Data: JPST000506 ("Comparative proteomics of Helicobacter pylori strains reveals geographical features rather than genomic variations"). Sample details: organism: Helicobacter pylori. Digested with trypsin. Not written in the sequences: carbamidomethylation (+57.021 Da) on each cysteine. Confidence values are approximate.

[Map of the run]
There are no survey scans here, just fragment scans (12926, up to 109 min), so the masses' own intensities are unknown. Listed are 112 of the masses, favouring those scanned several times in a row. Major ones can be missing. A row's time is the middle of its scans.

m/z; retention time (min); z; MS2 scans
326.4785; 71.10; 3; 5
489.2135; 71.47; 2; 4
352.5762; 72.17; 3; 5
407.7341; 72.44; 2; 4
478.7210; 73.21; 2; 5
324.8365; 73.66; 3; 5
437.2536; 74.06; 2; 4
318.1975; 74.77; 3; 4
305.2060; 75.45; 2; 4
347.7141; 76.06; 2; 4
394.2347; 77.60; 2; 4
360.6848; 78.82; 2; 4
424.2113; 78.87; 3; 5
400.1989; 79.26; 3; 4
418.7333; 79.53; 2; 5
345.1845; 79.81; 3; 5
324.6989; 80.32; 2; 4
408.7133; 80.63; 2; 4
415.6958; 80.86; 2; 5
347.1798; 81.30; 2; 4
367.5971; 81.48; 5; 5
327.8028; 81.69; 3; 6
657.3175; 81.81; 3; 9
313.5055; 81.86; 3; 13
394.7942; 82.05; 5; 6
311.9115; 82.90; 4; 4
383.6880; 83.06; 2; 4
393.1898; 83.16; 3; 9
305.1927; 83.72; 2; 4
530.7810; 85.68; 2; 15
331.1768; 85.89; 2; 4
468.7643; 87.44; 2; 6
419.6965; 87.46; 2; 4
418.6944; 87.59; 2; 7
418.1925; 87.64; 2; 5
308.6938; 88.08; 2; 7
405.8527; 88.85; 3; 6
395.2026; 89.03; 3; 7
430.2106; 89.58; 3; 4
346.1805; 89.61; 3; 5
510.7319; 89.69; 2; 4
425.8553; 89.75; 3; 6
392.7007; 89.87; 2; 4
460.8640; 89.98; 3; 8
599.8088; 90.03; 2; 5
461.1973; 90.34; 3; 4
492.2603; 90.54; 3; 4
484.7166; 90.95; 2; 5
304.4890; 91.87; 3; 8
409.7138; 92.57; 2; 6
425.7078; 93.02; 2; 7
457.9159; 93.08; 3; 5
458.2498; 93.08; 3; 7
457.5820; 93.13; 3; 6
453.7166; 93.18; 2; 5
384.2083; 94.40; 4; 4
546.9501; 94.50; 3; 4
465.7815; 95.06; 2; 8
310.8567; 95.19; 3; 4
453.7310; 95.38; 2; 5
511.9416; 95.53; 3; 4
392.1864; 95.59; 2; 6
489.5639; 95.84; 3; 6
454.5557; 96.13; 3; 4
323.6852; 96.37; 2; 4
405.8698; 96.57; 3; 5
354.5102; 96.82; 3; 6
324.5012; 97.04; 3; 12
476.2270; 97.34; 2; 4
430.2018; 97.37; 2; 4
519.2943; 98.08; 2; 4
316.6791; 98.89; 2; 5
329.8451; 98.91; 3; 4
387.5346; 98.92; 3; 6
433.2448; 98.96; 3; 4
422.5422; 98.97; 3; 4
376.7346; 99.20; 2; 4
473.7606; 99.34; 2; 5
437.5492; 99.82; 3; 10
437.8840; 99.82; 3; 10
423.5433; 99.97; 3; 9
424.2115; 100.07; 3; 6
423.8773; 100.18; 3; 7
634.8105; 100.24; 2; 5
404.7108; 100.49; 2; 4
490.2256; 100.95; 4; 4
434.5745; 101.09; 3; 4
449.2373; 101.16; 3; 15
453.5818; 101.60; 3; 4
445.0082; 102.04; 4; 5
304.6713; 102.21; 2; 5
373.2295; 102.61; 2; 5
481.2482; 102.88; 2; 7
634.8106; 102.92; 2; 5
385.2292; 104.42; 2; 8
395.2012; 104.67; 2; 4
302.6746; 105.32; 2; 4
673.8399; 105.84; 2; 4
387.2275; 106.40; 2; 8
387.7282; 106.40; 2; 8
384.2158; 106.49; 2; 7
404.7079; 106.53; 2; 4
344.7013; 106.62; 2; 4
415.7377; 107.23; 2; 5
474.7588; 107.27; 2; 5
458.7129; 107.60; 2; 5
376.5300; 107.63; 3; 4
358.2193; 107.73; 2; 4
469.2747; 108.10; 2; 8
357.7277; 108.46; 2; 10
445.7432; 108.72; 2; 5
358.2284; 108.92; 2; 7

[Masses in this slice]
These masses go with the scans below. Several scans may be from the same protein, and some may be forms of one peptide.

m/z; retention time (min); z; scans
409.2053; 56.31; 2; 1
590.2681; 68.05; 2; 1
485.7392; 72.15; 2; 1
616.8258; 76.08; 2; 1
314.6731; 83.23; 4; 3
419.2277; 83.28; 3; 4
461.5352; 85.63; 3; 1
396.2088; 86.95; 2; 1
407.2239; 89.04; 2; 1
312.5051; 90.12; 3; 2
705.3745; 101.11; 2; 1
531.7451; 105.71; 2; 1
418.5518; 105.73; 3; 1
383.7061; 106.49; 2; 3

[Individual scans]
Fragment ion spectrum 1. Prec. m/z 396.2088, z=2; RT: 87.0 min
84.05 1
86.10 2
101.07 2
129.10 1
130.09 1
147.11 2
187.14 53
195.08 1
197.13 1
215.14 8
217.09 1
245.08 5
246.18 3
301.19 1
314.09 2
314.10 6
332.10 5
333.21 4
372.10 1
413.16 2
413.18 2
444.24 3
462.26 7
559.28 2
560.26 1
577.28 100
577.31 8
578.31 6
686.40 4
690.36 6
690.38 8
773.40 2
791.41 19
Fragment annotation:
m/z 86.10: Imm-L/I
m/z 147.11: y_1
m/z 187.14: a_2
m/z 197.13: b_2-H2O
m/z 215.14: b_2
m/z 246.18: y_2
m/z 332.10: internal-DES
m/z 333.21: y_3
m/z 444.24: y_4-H2O
m/z 462.26: y_4
m/z 559.28: y_5-H2O
m/z 560.26: y_5-NH3
m/z 577.28: y_5
m/z 690.36: y_6
m/z 791.41: p
Sequences that fit:
* TIDESVK - confident

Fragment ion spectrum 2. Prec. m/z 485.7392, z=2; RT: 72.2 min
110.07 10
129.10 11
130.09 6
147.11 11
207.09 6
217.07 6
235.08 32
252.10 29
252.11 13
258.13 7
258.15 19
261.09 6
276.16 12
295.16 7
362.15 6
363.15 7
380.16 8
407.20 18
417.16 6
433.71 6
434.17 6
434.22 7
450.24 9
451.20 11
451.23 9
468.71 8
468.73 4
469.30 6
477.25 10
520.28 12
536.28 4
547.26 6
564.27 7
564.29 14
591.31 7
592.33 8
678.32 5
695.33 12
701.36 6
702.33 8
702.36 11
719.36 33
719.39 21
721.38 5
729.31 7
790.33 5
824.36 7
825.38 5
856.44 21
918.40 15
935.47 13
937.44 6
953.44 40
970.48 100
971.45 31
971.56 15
Fragment annotation:
m/z 110.07: Imm-H
m/z 129.10: y_1-H2O
m/z 147.11: y_1
m/z 235.08: b_2-NH3
m/z 252.11: b_2
m/z 258.15: y_2-H2O
m/z 276.16: y_2
m/z 407.20: y_3
m/z 450.24: internal-HQAI
m/z 451.20: b_4
m/z 520.28: y_4
m/z 547.26: b_5-NH3
m/z 564.29: b_5
m/z 591.31: y_5
m/z 678.32: b_6-NH3
m/z 695.33: b_6
m/z 701.36: y_6-H2O
m/z 702.36: y_6-NH3
m/z 719.39: y_6
m/z 824.36: b_7
m/z 856.44: y_7
m/z 970.48: p
Sequences that fit:
* NHQAIMEK - confident

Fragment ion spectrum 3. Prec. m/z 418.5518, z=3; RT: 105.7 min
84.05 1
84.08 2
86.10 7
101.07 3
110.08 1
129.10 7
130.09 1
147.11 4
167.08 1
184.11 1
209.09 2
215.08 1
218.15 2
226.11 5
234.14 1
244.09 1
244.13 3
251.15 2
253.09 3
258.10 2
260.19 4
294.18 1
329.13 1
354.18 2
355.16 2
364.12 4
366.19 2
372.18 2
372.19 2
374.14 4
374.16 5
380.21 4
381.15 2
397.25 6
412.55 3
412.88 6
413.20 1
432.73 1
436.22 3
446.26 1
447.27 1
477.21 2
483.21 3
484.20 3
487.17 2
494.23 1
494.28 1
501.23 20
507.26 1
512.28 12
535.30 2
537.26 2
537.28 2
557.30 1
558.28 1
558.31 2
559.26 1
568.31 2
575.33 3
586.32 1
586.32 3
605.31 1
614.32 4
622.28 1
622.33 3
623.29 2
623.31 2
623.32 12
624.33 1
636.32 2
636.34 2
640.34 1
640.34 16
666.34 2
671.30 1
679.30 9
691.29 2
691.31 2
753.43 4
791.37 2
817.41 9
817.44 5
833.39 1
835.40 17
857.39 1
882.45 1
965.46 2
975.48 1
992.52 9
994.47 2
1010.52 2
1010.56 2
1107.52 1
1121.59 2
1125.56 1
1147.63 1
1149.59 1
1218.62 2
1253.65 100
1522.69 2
Fragment annotation:
m/z 84.08: Imm-K-NH3
m/z 86.10: Imm-L/I
m/z 101.07: Imm-Q
m/z 129.10: y_1-H2O
m/z 130.09: y_1-NH3
m/z 147.11: y_1
m/z 226.11: b_2-H2O
m/z 244.13: b_2
m/z 260.19: y_2
m/z 354.18: b_3-H2O
m/z 355.16: b_3-NH3
m/z 372.19: b_3
m/z 380.21: y_9+++
m/z 381.15: internal-QDH
m/z 397.25: y_3
m/z 412.55: p-H2O+++
m/z 412.88: p-NH3+++
m/z 432.73: y_7-H2O++
m/z 483.21: b_4-H2O
m/z 484.20: b_4-NH3
m/z 494.23: internal-IQDH
m/z 494.28: y_4-H2O
m/z 501.23: b_4
m/z 512.28: y_4
m/z 586.32: a_5
m/z 614.32: b_5
m/z 622.33: y_5-H2O
m/z 623.32: y_5-NH3
m/z 640.34: y_5
m/z 753.43: y_6
m/z 857.39: b_7
m/z 882.45: y_7
m/z 992.52: y_8-H2O
m/z 994.47: b_8
m/z 1010.52: y_8
m/z 1107.52: b_9
m/z 1121.59: y_9-NH3
m/z 1253.65: p
Sequences that fit:
* DKQEIQDHLK - confident

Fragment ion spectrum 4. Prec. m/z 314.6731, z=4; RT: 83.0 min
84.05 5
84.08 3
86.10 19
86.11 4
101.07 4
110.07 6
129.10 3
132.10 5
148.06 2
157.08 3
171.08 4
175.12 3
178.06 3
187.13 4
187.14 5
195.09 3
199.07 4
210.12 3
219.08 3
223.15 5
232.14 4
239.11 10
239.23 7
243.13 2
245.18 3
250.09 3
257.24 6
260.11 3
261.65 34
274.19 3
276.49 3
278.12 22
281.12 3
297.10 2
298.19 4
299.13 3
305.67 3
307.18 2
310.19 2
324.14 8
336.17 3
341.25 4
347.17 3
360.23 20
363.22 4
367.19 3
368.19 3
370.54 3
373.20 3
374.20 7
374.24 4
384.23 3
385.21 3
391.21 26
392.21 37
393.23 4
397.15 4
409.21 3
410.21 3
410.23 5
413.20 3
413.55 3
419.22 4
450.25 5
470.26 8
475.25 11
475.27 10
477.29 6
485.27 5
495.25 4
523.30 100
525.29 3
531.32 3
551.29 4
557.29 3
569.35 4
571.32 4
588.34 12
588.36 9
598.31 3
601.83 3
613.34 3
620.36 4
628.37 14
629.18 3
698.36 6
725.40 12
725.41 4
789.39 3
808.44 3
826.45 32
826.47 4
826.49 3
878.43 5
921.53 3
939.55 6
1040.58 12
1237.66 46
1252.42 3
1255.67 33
Fragment annotation:
m/z 84.08: Imm-K-NH3
m/z 86.10: Imm-L/I
m/z 101.07: a_1
m/z 110.07: Imm-H
m/z 129.10: y_1-H2O
m/z 199.07: b_2-NH3
m/z 299.13: b_3-H2O
m/z 360.23: y_3
m/z 370.54: b_10+++
m/z 391.21: b_7++
m/z 413.20: b_4-NH3
m/z 571.32: y_5-NH3
m/z 588.34: y_5
m/z 725.41: y_6
m/z 808.44: y_7-H2O
m/z 826.45: y_7
m/z 878.43: b_8-H2O
m/z 921.53: y_8-H2O
m/z 939.55: y_8
m/z 1040.58: y_9
m/z 1255.67: p
Sequences that fit:
* QSTITHIDGRK - confident

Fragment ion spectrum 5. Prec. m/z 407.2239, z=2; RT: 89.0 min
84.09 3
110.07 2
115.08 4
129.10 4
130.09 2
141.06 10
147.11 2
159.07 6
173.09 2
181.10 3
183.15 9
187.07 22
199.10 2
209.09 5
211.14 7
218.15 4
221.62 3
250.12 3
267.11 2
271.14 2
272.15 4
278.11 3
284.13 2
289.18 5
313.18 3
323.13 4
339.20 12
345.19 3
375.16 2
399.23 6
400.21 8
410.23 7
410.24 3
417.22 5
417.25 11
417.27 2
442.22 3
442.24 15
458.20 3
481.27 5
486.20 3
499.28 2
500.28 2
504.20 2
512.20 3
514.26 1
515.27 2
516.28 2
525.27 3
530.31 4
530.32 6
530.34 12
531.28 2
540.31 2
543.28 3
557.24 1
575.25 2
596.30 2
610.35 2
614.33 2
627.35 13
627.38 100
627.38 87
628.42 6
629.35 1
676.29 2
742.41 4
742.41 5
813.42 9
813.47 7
Fragment annotation:
m/z 130.09: y_1-NH3
m/z 159.07: a_2
m/z 218.15: y_2
m/z 284.13: b_3
m/z 289.18: y_3
m/z 313.18: internal-IQA
m/z 339.20: internal-PIQ
m/z 399.23: y_4-H2O
m/z 417.25: y_4
m/z 481.27: internal-PIQAA
m/z 525.27: b_5
m/z 530.32: y_5
m/z 596.30: b_6
m/z 610.35: y_6-NH3
m/z 627.38: y_6
m/z 742.41: y_7
Sequences that fit:
* ADPIQAAK - confident

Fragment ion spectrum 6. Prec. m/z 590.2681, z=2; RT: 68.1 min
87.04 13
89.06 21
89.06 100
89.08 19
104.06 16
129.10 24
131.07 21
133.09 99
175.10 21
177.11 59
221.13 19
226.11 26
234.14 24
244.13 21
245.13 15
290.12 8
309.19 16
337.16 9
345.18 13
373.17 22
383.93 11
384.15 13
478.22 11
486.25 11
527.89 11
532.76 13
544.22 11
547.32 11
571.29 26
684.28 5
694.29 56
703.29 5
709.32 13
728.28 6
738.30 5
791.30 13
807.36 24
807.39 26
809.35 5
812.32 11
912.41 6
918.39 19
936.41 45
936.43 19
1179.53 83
Fragment annotation:
m/z 129.10: y_1-H2O
m/z 226.11: b_2-H2O
m/z 234.14: y_2
m/z 244.13: b_2
m/z 345.18: a_3
m/z 373.17: b_3
m/z 478.22: y_4
m/z 486.25: b_4
m/z 532.76: y_9++
m/z 694.29: y_6
m/z 807.36: y_7
m/z 918.39: y_8-H2O
m/z 936.41: y_8
m/z 1179.53: p
Sequences that fit:
* DKEISEDESK - confident

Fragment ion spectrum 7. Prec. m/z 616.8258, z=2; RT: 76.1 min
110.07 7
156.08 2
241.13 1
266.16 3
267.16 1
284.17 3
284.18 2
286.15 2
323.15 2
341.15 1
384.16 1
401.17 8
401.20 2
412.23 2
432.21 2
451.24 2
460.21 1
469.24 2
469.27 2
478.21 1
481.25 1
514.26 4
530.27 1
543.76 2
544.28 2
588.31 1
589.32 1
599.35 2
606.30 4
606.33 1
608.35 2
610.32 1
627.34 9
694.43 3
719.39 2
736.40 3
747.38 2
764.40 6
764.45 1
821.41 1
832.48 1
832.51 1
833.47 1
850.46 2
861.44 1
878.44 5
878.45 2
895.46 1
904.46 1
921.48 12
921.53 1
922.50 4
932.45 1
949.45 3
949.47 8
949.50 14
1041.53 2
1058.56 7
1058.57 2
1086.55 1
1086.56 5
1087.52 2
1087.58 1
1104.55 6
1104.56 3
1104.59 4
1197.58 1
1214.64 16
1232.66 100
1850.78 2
Fragment annotation:
m/z 110.07: Imm-H
m/z 266.16: y_2-H2O
m/z 284.17: y_2
m/z 286.15: b_2
m/z 401.17: b_3
m/z 412.23: y_4
m/z 469.24: y_5
m/z 514.26: b_4
m/z 530.27: y_10-NH3++
m/z 543.76: b_10++
m/z 606.30: y_6
m/z 610.32: b_5-NH3
m/z 627.34: b_5
m/z 719.39: y_7
m/z 736.40: a_6
m/z 747.38: b_6-NH3
m/z 764.40: b_6
m/z 821.41: b_7
m/z 832.48: y_8
m/z 861.44: b_8-NH3
m/z 878.45: b_8
m/z 921.48: a_9
m/z 932.45: b_9-NH3
m/z 949.47: b_9
m/z 1058.56: y_10-H2O
m/z 1086.55: b_10
Sequences that fit:
* REDLIHGGAHK - confident

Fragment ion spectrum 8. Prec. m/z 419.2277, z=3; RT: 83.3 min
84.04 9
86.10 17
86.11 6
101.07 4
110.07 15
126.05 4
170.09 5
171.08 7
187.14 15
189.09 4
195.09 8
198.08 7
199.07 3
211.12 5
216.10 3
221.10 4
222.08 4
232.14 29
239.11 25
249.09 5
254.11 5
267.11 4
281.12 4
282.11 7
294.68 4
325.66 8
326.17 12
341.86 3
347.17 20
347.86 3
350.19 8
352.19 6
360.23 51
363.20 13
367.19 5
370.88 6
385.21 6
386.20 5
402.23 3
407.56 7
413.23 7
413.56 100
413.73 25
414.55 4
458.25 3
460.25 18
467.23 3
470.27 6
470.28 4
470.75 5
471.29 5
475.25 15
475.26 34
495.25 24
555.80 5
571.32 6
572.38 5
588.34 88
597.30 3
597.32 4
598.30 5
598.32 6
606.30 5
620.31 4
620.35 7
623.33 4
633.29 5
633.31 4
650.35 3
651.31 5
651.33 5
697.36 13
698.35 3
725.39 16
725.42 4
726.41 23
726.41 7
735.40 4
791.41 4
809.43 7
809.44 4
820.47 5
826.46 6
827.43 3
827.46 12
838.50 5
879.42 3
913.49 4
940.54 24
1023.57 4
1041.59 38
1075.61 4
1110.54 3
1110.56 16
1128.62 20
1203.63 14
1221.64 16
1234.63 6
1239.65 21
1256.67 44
Same neutral mass as scan 4, in a different charge state and at about the same time. Recurring here: that scan's y_3, y_5 and y_7.
Fragment annotation:
m/z 84.04: Imm-Q-NH3
m/z 101.07: a_1
m/z 110.07: Imm-H
m/z 198.08: b_2-H2O
m/z 199.07: b_2-NH3
m/z 216.10: b_2
m/z 294.68: y_5++
m/z 325.66: b_6-H2O++
m/z 360.23: y_3
m/z 363.20: y_6++
m/z 413.23: p-H2O+++
m/z 413.56: p-NH3+++
m/z 413.73: y_7++
m/z 467.23: internal-THID
m/z 470.27: y_8++
m/z 475.26: y_4
m/z 555.80: y_10-NH3++
m/z 571.32: y_5-NH3
m/z 588.34: y_5
m/z 651.31: b_6-NH3
m/z 725.39: y_6
m/z 809.43: y_7-NH3
m/z 826.46: y_7
m/z 879.42: b_8-NH3
m/z 1023.57: y_9-NH3
m/z 1110.56: y_10-NH3
Sequences that fit:
* QSTITHIDGRK - confident

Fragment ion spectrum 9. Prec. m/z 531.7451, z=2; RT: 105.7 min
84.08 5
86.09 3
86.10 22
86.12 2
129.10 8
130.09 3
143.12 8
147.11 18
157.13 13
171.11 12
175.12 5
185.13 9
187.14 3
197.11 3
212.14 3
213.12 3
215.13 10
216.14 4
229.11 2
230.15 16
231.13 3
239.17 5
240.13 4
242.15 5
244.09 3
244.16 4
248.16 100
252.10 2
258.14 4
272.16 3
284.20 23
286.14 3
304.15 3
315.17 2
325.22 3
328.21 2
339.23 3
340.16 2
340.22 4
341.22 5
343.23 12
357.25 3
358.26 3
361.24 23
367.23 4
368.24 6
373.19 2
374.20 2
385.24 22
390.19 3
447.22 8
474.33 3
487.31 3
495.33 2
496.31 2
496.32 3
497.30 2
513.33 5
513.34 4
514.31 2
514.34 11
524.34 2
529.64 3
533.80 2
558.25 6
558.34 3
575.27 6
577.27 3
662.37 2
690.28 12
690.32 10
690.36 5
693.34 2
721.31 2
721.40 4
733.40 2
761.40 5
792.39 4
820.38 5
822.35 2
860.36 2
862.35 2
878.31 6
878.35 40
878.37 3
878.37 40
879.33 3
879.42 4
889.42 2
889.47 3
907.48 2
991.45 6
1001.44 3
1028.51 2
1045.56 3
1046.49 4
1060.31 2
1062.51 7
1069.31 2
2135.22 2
Fragment annotation:
m/z 129.10: y_1-H2O
m/z 130.09: y_1-NH3
m/z 147.11: y_1
m/z 157.13: a_2
m/z 185.13: b_2
m/z 242.15: b_3
m/z 258.14: y_2-H2O
m/z 373.19: b_4
m/z 390.19: y_3
m/z 447.22: y_4
m/z 558.25: y_5-NH3
m/z 575.27: y_5
m/z 690.32: y_6
m/z 860.36: y_8-H2O
m/z 878.37: y_8
m/z 991.45: y_9
Sequences that fit:
* ALGMDQGNEK - probable

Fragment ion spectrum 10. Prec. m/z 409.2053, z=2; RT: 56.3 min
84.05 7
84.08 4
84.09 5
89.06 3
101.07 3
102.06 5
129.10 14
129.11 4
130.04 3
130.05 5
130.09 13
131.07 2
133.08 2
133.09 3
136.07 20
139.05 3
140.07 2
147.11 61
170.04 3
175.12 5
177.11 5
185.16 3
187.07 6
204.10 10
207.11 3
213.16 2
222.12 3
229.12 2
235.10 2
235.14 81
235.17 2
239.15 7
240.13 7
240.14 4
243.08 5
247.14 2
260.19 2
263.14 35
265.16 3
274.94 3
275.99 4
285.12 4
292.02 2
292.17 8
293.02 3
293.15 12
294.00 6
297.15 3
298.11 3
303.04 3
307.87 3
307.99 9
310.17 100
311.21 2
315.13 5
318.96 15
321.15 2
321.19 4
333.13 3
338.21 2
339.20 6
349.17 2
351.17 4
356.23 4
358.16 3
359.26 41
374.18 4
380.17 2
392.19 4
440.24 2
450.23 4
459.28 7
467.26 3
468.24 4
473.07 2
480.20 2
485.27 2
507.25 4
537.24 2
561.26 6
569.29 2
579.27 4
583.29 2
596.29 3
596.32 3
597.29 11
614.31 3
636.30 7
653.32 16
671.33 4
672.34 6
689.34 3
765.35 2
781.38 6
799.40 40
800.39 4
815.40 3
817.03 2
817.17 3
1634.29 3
Fragment annotation:
m/z 101.07: a_1
m/z 204.10: y_2
m/z 239.15: b_2-H2O
m/z 315.13: y_3-H2O
m/z 338.21: b_3-H2O
m/z 339.20: b_3-NH3
m/z 356.23: b_3
m/z 467.26: b_4-H2O
m/z 468.24: b_4-NH3
m/z 485.27: b_4
m/z 561.26: y_5
m/z 597.29: b_5-NH3
m/z 614.31: b_5
m/z 653.32: b_6-H2O
m/z 671.33: b_6
m/z 689.34: y_6
Sequences that fit:
* QKVEEGQ - probable

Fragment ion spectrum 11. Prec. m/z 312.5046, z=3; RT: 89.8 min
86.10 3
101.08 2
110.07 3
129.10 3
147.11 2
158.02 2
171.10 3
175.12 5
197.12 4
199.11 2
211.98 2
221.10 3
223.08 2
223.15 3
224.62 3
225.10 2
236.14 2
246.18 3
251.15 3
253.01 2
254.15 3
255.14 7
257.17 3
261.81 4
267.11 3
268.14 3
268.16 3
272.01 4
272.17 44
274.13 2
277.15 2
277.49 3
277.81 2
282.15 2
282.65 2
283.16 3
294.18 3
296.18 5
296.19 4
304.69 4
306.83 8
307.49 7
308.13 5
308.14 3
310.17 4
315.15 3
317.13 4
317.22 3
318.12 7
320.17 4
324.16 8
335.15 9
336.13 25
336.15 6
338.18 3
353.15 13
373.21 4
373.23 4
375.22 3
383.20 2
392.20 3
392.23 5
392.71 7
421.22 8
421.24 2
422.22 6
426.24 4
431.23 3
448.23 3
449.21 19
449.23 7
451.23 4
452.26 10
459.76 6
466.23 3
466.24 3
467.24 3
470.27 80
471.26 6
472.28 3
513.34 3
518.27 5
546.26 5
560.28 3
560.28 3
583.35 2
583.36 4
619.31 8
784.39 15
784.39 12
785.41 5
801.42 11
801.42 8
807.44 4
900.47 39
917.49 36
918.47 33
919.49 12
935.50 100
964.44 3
Fragment annotation:
m/z 110.07: Imm-H
m/z 175.12: y_1
m/z 224.62: b_4-H2O++
m/z 255.14: y_2-NH3
m/z 272.17: y_2
m/z 282.15: b_5++
m/z 306.83: p-NH3+++
m/z 320.17: internal-SHL-H2O
m/z 324.16: b_6-NH3++
m/z 335.15: b_3-H2O
m/z 336.13: b_3-NH3
m/z 338.18: internal-SHL
m/z 353.15: b_3
m/z 373.21: y_3
m/z 448.23: b_4-H2O
m/z 449.21: b_4-NH3
m/z 452.26: y_4-H2O
m/z 466.24: b_4
m/z 470.27: y_4
m/z 546.26: b_5-NH3
m/z 583.36: y_5
m/z 807.44: y_7
m/z 935.50: p
Sequences that fit:
* QSHLPTPR - confident

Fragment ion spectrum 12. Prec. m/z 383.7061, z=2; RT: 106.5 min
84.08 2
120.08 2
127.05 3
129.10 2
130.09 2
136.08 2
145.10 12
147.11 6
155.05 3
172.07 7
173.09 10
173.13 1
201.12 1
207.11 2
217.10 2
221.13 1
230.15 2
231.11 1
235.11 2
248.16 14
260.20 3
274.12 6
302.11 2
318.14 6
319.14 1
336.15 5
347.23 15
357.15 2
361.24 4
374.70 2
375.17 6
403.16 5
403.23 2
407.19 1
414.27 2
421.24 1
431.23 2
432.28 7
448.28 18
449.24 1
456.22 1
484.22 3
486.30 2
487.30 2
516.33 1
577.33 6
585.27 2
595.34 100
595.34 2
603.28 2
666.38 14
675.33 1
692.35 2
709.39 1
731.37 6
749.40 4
Fragment annotation:
m/z 120.08: Imm-F
m/z 129.10: y_1-H2O
m/z 130.09: y_1-NH3
m/z 147.11: y_1
m/z 155.05: b_2-NH3
m/z 172.07: b_2
m/z 230.15: y_2-H2O
m/z 248.16: y_2
m/z 302.11: b_3-NH3
m/z 319.14: b_3
m/z 347.23: y_3
m/z 374.70: p-H2O++
m/z 403.16: b_4-NH3
m/z 448.28: y_4
m/z 449.24: internal-FTVT
m/z 577.33: y_5-H2O
m/z 595.34: y_5
m/z 603.28: b_6-NH3
m/z 692.35: y_6-NH3
m/z 709.39: y_6
Sequences that fit:
* GNFTVTK - confident
Probably mixed in: TAYATIK (2+), giving b_2 173.09, y_2 260.20, b_3 336.15, y_3 361.24, b_4 407.19, y_4 432.28, y_6 666.38

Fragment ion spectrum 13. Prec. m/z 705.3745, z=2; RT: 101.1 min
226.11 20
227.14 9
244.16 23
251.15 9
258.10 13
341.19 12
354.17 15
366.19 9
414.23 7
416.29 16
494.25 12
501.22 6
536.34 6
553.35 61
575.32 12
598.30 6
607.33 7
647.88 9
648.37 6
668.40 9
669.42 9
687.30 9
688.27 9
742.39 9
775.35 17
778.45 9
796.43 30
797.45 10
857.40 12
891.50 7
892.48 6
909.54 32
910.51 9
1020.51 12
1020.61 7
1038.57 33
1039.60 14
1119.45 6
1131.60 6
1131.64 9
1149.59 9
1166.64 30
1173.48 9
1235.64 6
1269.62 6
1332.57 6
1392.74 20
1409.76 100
Against scan 3, the neutral mass is about 156.10 Da heavier. The peaks in common include scan 3's b_7. Moved by the same mass: scan 3's y_2 to 416.29 (y_3 here), y_3 to 553.35 (y_4 here), y_5 to 796.43 (y_6 here), y_6 to 909.54 (y_7 here), y_7 to 1038.57 (y_8 here).
Fragment annotation:
m/z 416.29: y_3
m/z 553.35: y_4
m/z 742.39: b_6
m/z 796.43: y_6
m/z 857.40: b_7
m/z 891.50: y_7-H2O
m/z 892.48: y_7-NH3
m/z 909.54: y_7
m/z 1038.57: y_8
m/z 1149.59: y_9-NH3
m/z 1166.64: y_9
m/z 1235.64: b_10
Sequences that fit:
* DKQEIQDHLKR - confident

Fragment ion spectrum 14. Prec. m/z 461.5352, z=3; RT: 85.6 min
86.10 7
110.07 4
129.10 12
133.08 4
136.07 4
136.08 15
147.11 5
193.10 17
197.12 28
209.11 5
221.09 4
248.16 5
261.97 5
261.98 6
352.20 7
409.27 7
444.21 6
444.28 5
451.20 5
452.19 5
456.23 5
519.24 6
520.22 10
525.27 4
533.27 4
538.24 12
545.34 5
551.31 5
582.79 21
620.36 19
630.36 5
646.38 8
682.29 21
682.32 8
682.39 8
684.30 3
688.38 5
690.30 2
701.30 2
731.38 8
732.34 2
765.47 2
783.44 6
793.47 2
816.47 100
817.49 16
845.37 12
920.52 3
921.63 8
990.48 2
Fragment annotation:
m/z 110.07: Imm-H
m/z 136.08: Imm-Y
m/z 147.11: y_1
m/z 209.11: b_2
m/z 451.20: b_4
m/z 519.24: y_4
m/z 520.22: b_5-H2O
m/z 538.24: b_5
m/z 682.29: y_5
m/z 701.30: b_6
m/z 845.37: y_6
Sequences that fit:
* HAQNSYYENEK - probable

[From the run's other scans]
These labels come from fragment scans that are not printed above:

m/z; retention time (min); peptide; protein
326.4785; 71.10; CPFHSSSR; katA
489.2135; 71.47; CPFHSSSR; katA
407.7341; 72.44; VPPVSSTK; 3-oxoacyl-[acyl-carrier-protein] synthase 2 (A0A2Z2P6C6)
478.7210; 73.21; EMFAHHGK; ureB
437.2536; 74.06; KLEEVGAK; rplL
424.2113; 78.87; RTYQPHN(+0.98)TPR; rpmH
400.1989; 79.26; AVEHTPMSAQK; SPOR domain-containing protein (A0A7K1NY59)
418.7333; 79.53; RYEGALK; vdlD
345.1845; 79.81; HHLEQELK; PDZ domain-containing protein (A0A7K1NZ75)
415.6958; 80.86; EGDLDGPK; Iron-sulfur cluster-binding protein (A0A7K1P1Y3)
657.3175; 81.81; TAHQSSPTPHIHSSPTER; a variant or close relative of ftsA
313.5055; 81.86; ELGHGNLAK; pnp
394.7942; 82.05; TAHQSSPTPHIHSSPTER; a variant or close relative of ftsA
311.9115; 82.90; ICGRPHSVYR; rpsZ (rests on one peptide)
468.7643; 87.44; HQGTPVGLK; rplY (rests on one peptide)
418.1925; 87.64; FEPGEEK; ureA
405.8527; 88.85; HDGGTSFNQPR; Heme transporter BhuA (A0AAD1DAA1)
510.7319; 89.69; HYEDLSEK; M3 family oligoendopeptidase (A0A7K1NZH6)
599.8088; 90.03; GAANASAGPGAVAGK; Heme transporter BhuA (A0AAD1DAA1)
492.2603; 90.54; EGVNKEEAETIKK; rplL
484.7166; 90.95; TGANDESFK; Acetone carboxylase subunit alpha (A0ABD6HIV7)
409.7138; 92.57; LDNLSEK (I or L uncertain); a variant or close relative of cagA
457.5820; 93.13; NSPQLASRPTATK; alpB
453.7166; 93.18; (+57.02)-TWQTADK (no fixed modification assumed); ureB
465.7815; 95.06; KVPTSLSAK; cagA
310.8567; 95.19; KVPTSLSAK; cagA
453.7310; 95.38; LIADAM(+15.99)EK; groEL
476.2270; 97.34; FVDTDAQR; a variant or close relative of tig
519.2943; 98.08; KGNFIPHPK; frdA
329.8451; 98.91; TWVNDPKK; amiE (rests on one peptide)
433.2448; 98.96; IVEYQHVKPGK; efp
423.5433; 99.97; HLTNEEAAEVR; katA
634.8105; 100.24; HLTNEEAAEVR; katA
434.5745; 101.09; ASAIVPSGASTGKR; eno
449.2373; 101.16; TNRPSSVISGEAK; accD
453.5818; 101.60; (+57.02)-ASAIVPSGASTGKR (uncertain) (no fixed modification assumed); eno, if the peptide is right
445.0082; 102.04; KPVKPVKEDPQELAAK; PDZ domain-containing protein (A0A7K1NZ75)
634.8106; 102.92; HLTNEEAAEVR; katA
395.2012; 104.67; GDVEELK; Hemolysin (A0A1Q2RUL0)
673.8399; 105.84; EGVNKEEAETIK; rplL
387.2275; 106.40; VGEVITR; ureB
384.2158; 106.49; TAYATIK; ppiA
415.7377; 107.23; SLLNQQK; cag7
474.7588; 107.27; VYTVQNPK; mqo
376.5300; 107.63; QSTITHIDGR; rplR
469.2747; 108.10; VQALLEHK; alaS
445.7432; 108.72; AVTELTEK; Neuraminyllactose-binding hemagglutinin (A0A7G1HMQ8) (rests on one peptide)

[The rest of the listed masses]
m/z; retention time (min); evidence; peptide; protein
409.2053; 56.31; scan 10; QKVEEGQ; a variant or close relative of DNA-binding protein HU (A0A2T6W2C3)
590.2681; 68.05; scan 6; DKEISEDESK; frr
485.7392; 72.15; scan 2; NHQAIMEK; DUF342 domain-containing protein (A0AAE7P6C7)
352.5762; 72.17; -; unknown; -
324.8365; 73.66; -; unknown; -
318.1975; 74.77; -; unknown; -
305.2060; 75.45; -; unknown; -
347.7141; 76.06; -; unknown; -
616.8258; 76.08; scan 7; REDLIHGGAHK; trpB
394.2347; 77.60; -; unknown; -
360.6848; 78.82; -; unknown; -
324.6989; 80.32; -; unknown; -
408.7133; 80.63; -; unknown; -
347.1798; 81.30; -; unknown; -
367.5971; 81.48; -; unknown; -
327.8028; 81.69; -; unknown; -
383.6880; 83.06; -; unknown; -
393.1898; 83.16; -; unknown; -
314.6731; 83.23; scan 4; QSTITHIDGRK; rplR
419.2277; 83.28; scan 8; QSTITHIDGRK; rplR
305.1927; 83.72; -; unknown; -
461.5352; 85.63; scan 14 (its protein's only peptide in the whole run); HAQNSYYENEK; DUF115 domain-containing protein (A0A4Y4XK60) (rests on one peptide)
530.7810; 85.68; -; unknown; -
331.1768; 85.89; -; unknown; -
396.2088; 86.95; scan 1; TIDESVK; a variant or close relative of frr
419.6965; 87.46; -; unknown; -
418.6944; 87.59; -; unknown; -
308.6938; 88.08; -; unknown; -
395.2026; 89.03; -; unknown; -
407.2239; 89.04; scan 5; ADPIQAAK; a variant or close relative of Nickel-dependent hydrogenase large subunit (A0A7K1P1Y1)
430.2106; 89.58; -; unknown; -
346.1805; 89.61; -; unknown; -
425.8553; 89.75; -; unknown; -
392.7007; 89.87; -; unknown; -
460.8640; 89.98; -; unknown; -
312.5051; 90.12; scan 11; QSHLPTPR; pgbA
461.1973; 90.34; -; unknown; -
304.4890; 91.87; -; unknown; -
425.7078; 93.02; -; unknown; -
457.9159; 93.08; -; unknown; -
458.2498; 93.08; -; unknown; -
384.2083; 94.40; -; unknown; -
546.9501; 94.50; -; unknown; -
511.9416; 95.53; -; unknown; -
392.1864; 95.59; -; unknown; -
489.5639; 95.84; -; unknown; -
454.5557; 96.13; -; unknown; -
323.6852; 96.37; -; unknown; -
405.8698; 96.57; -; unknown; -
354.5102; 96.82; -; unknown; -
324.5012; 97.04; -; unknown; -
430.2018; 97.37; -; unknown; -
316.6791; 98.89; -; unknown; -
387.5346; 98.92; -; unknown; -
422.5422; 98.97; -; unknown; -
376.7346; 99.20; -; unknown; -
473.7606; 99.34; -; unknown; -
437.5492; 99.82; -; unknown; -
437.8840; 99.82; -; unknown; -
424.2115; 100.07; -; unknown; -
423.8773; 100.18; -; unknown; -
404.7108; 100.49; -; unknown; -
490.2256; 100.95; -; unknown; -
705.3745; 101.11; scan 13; DKQEIQDHLKR; mnmG
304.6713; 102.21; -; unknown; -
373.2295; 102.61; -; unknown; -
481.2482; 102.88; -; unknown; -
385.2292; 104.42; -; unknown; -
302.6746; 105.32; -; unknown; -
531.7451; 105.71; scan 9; ALGMDQGNEK; a variant or close relative of pgbA
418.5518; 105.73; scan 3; DKQEIQDHLK; mnmG
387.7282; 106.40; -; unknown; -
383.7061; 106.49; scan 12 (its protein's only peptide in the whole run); GNFTVTK; Flagellar motor protein (A0A024C633) (rests on one peptide)
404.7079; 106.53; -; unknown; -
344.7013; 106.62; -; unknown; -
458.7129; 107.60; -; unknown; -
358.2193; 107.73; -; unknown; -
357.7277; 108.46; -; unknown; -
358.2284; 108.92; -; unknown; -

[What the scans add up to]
- Scans 1 and 6: 2 peptides of Ribosome-recycling factor (frr, P56398) or of its close relatives.
- Scans 3 and 13: 2 peptides of tRNA uridine 5-carboxymethylaminomethyl modification enzyme MnmG (mnmG, A0A7K1NYV0). These scans cover residues 466-476 of its 621 residues.
- Scans 9 and 11: 2 peptides of Plasminogen-binding protein PgbA (pgbA, Q9ZLW8) or of its close relatives.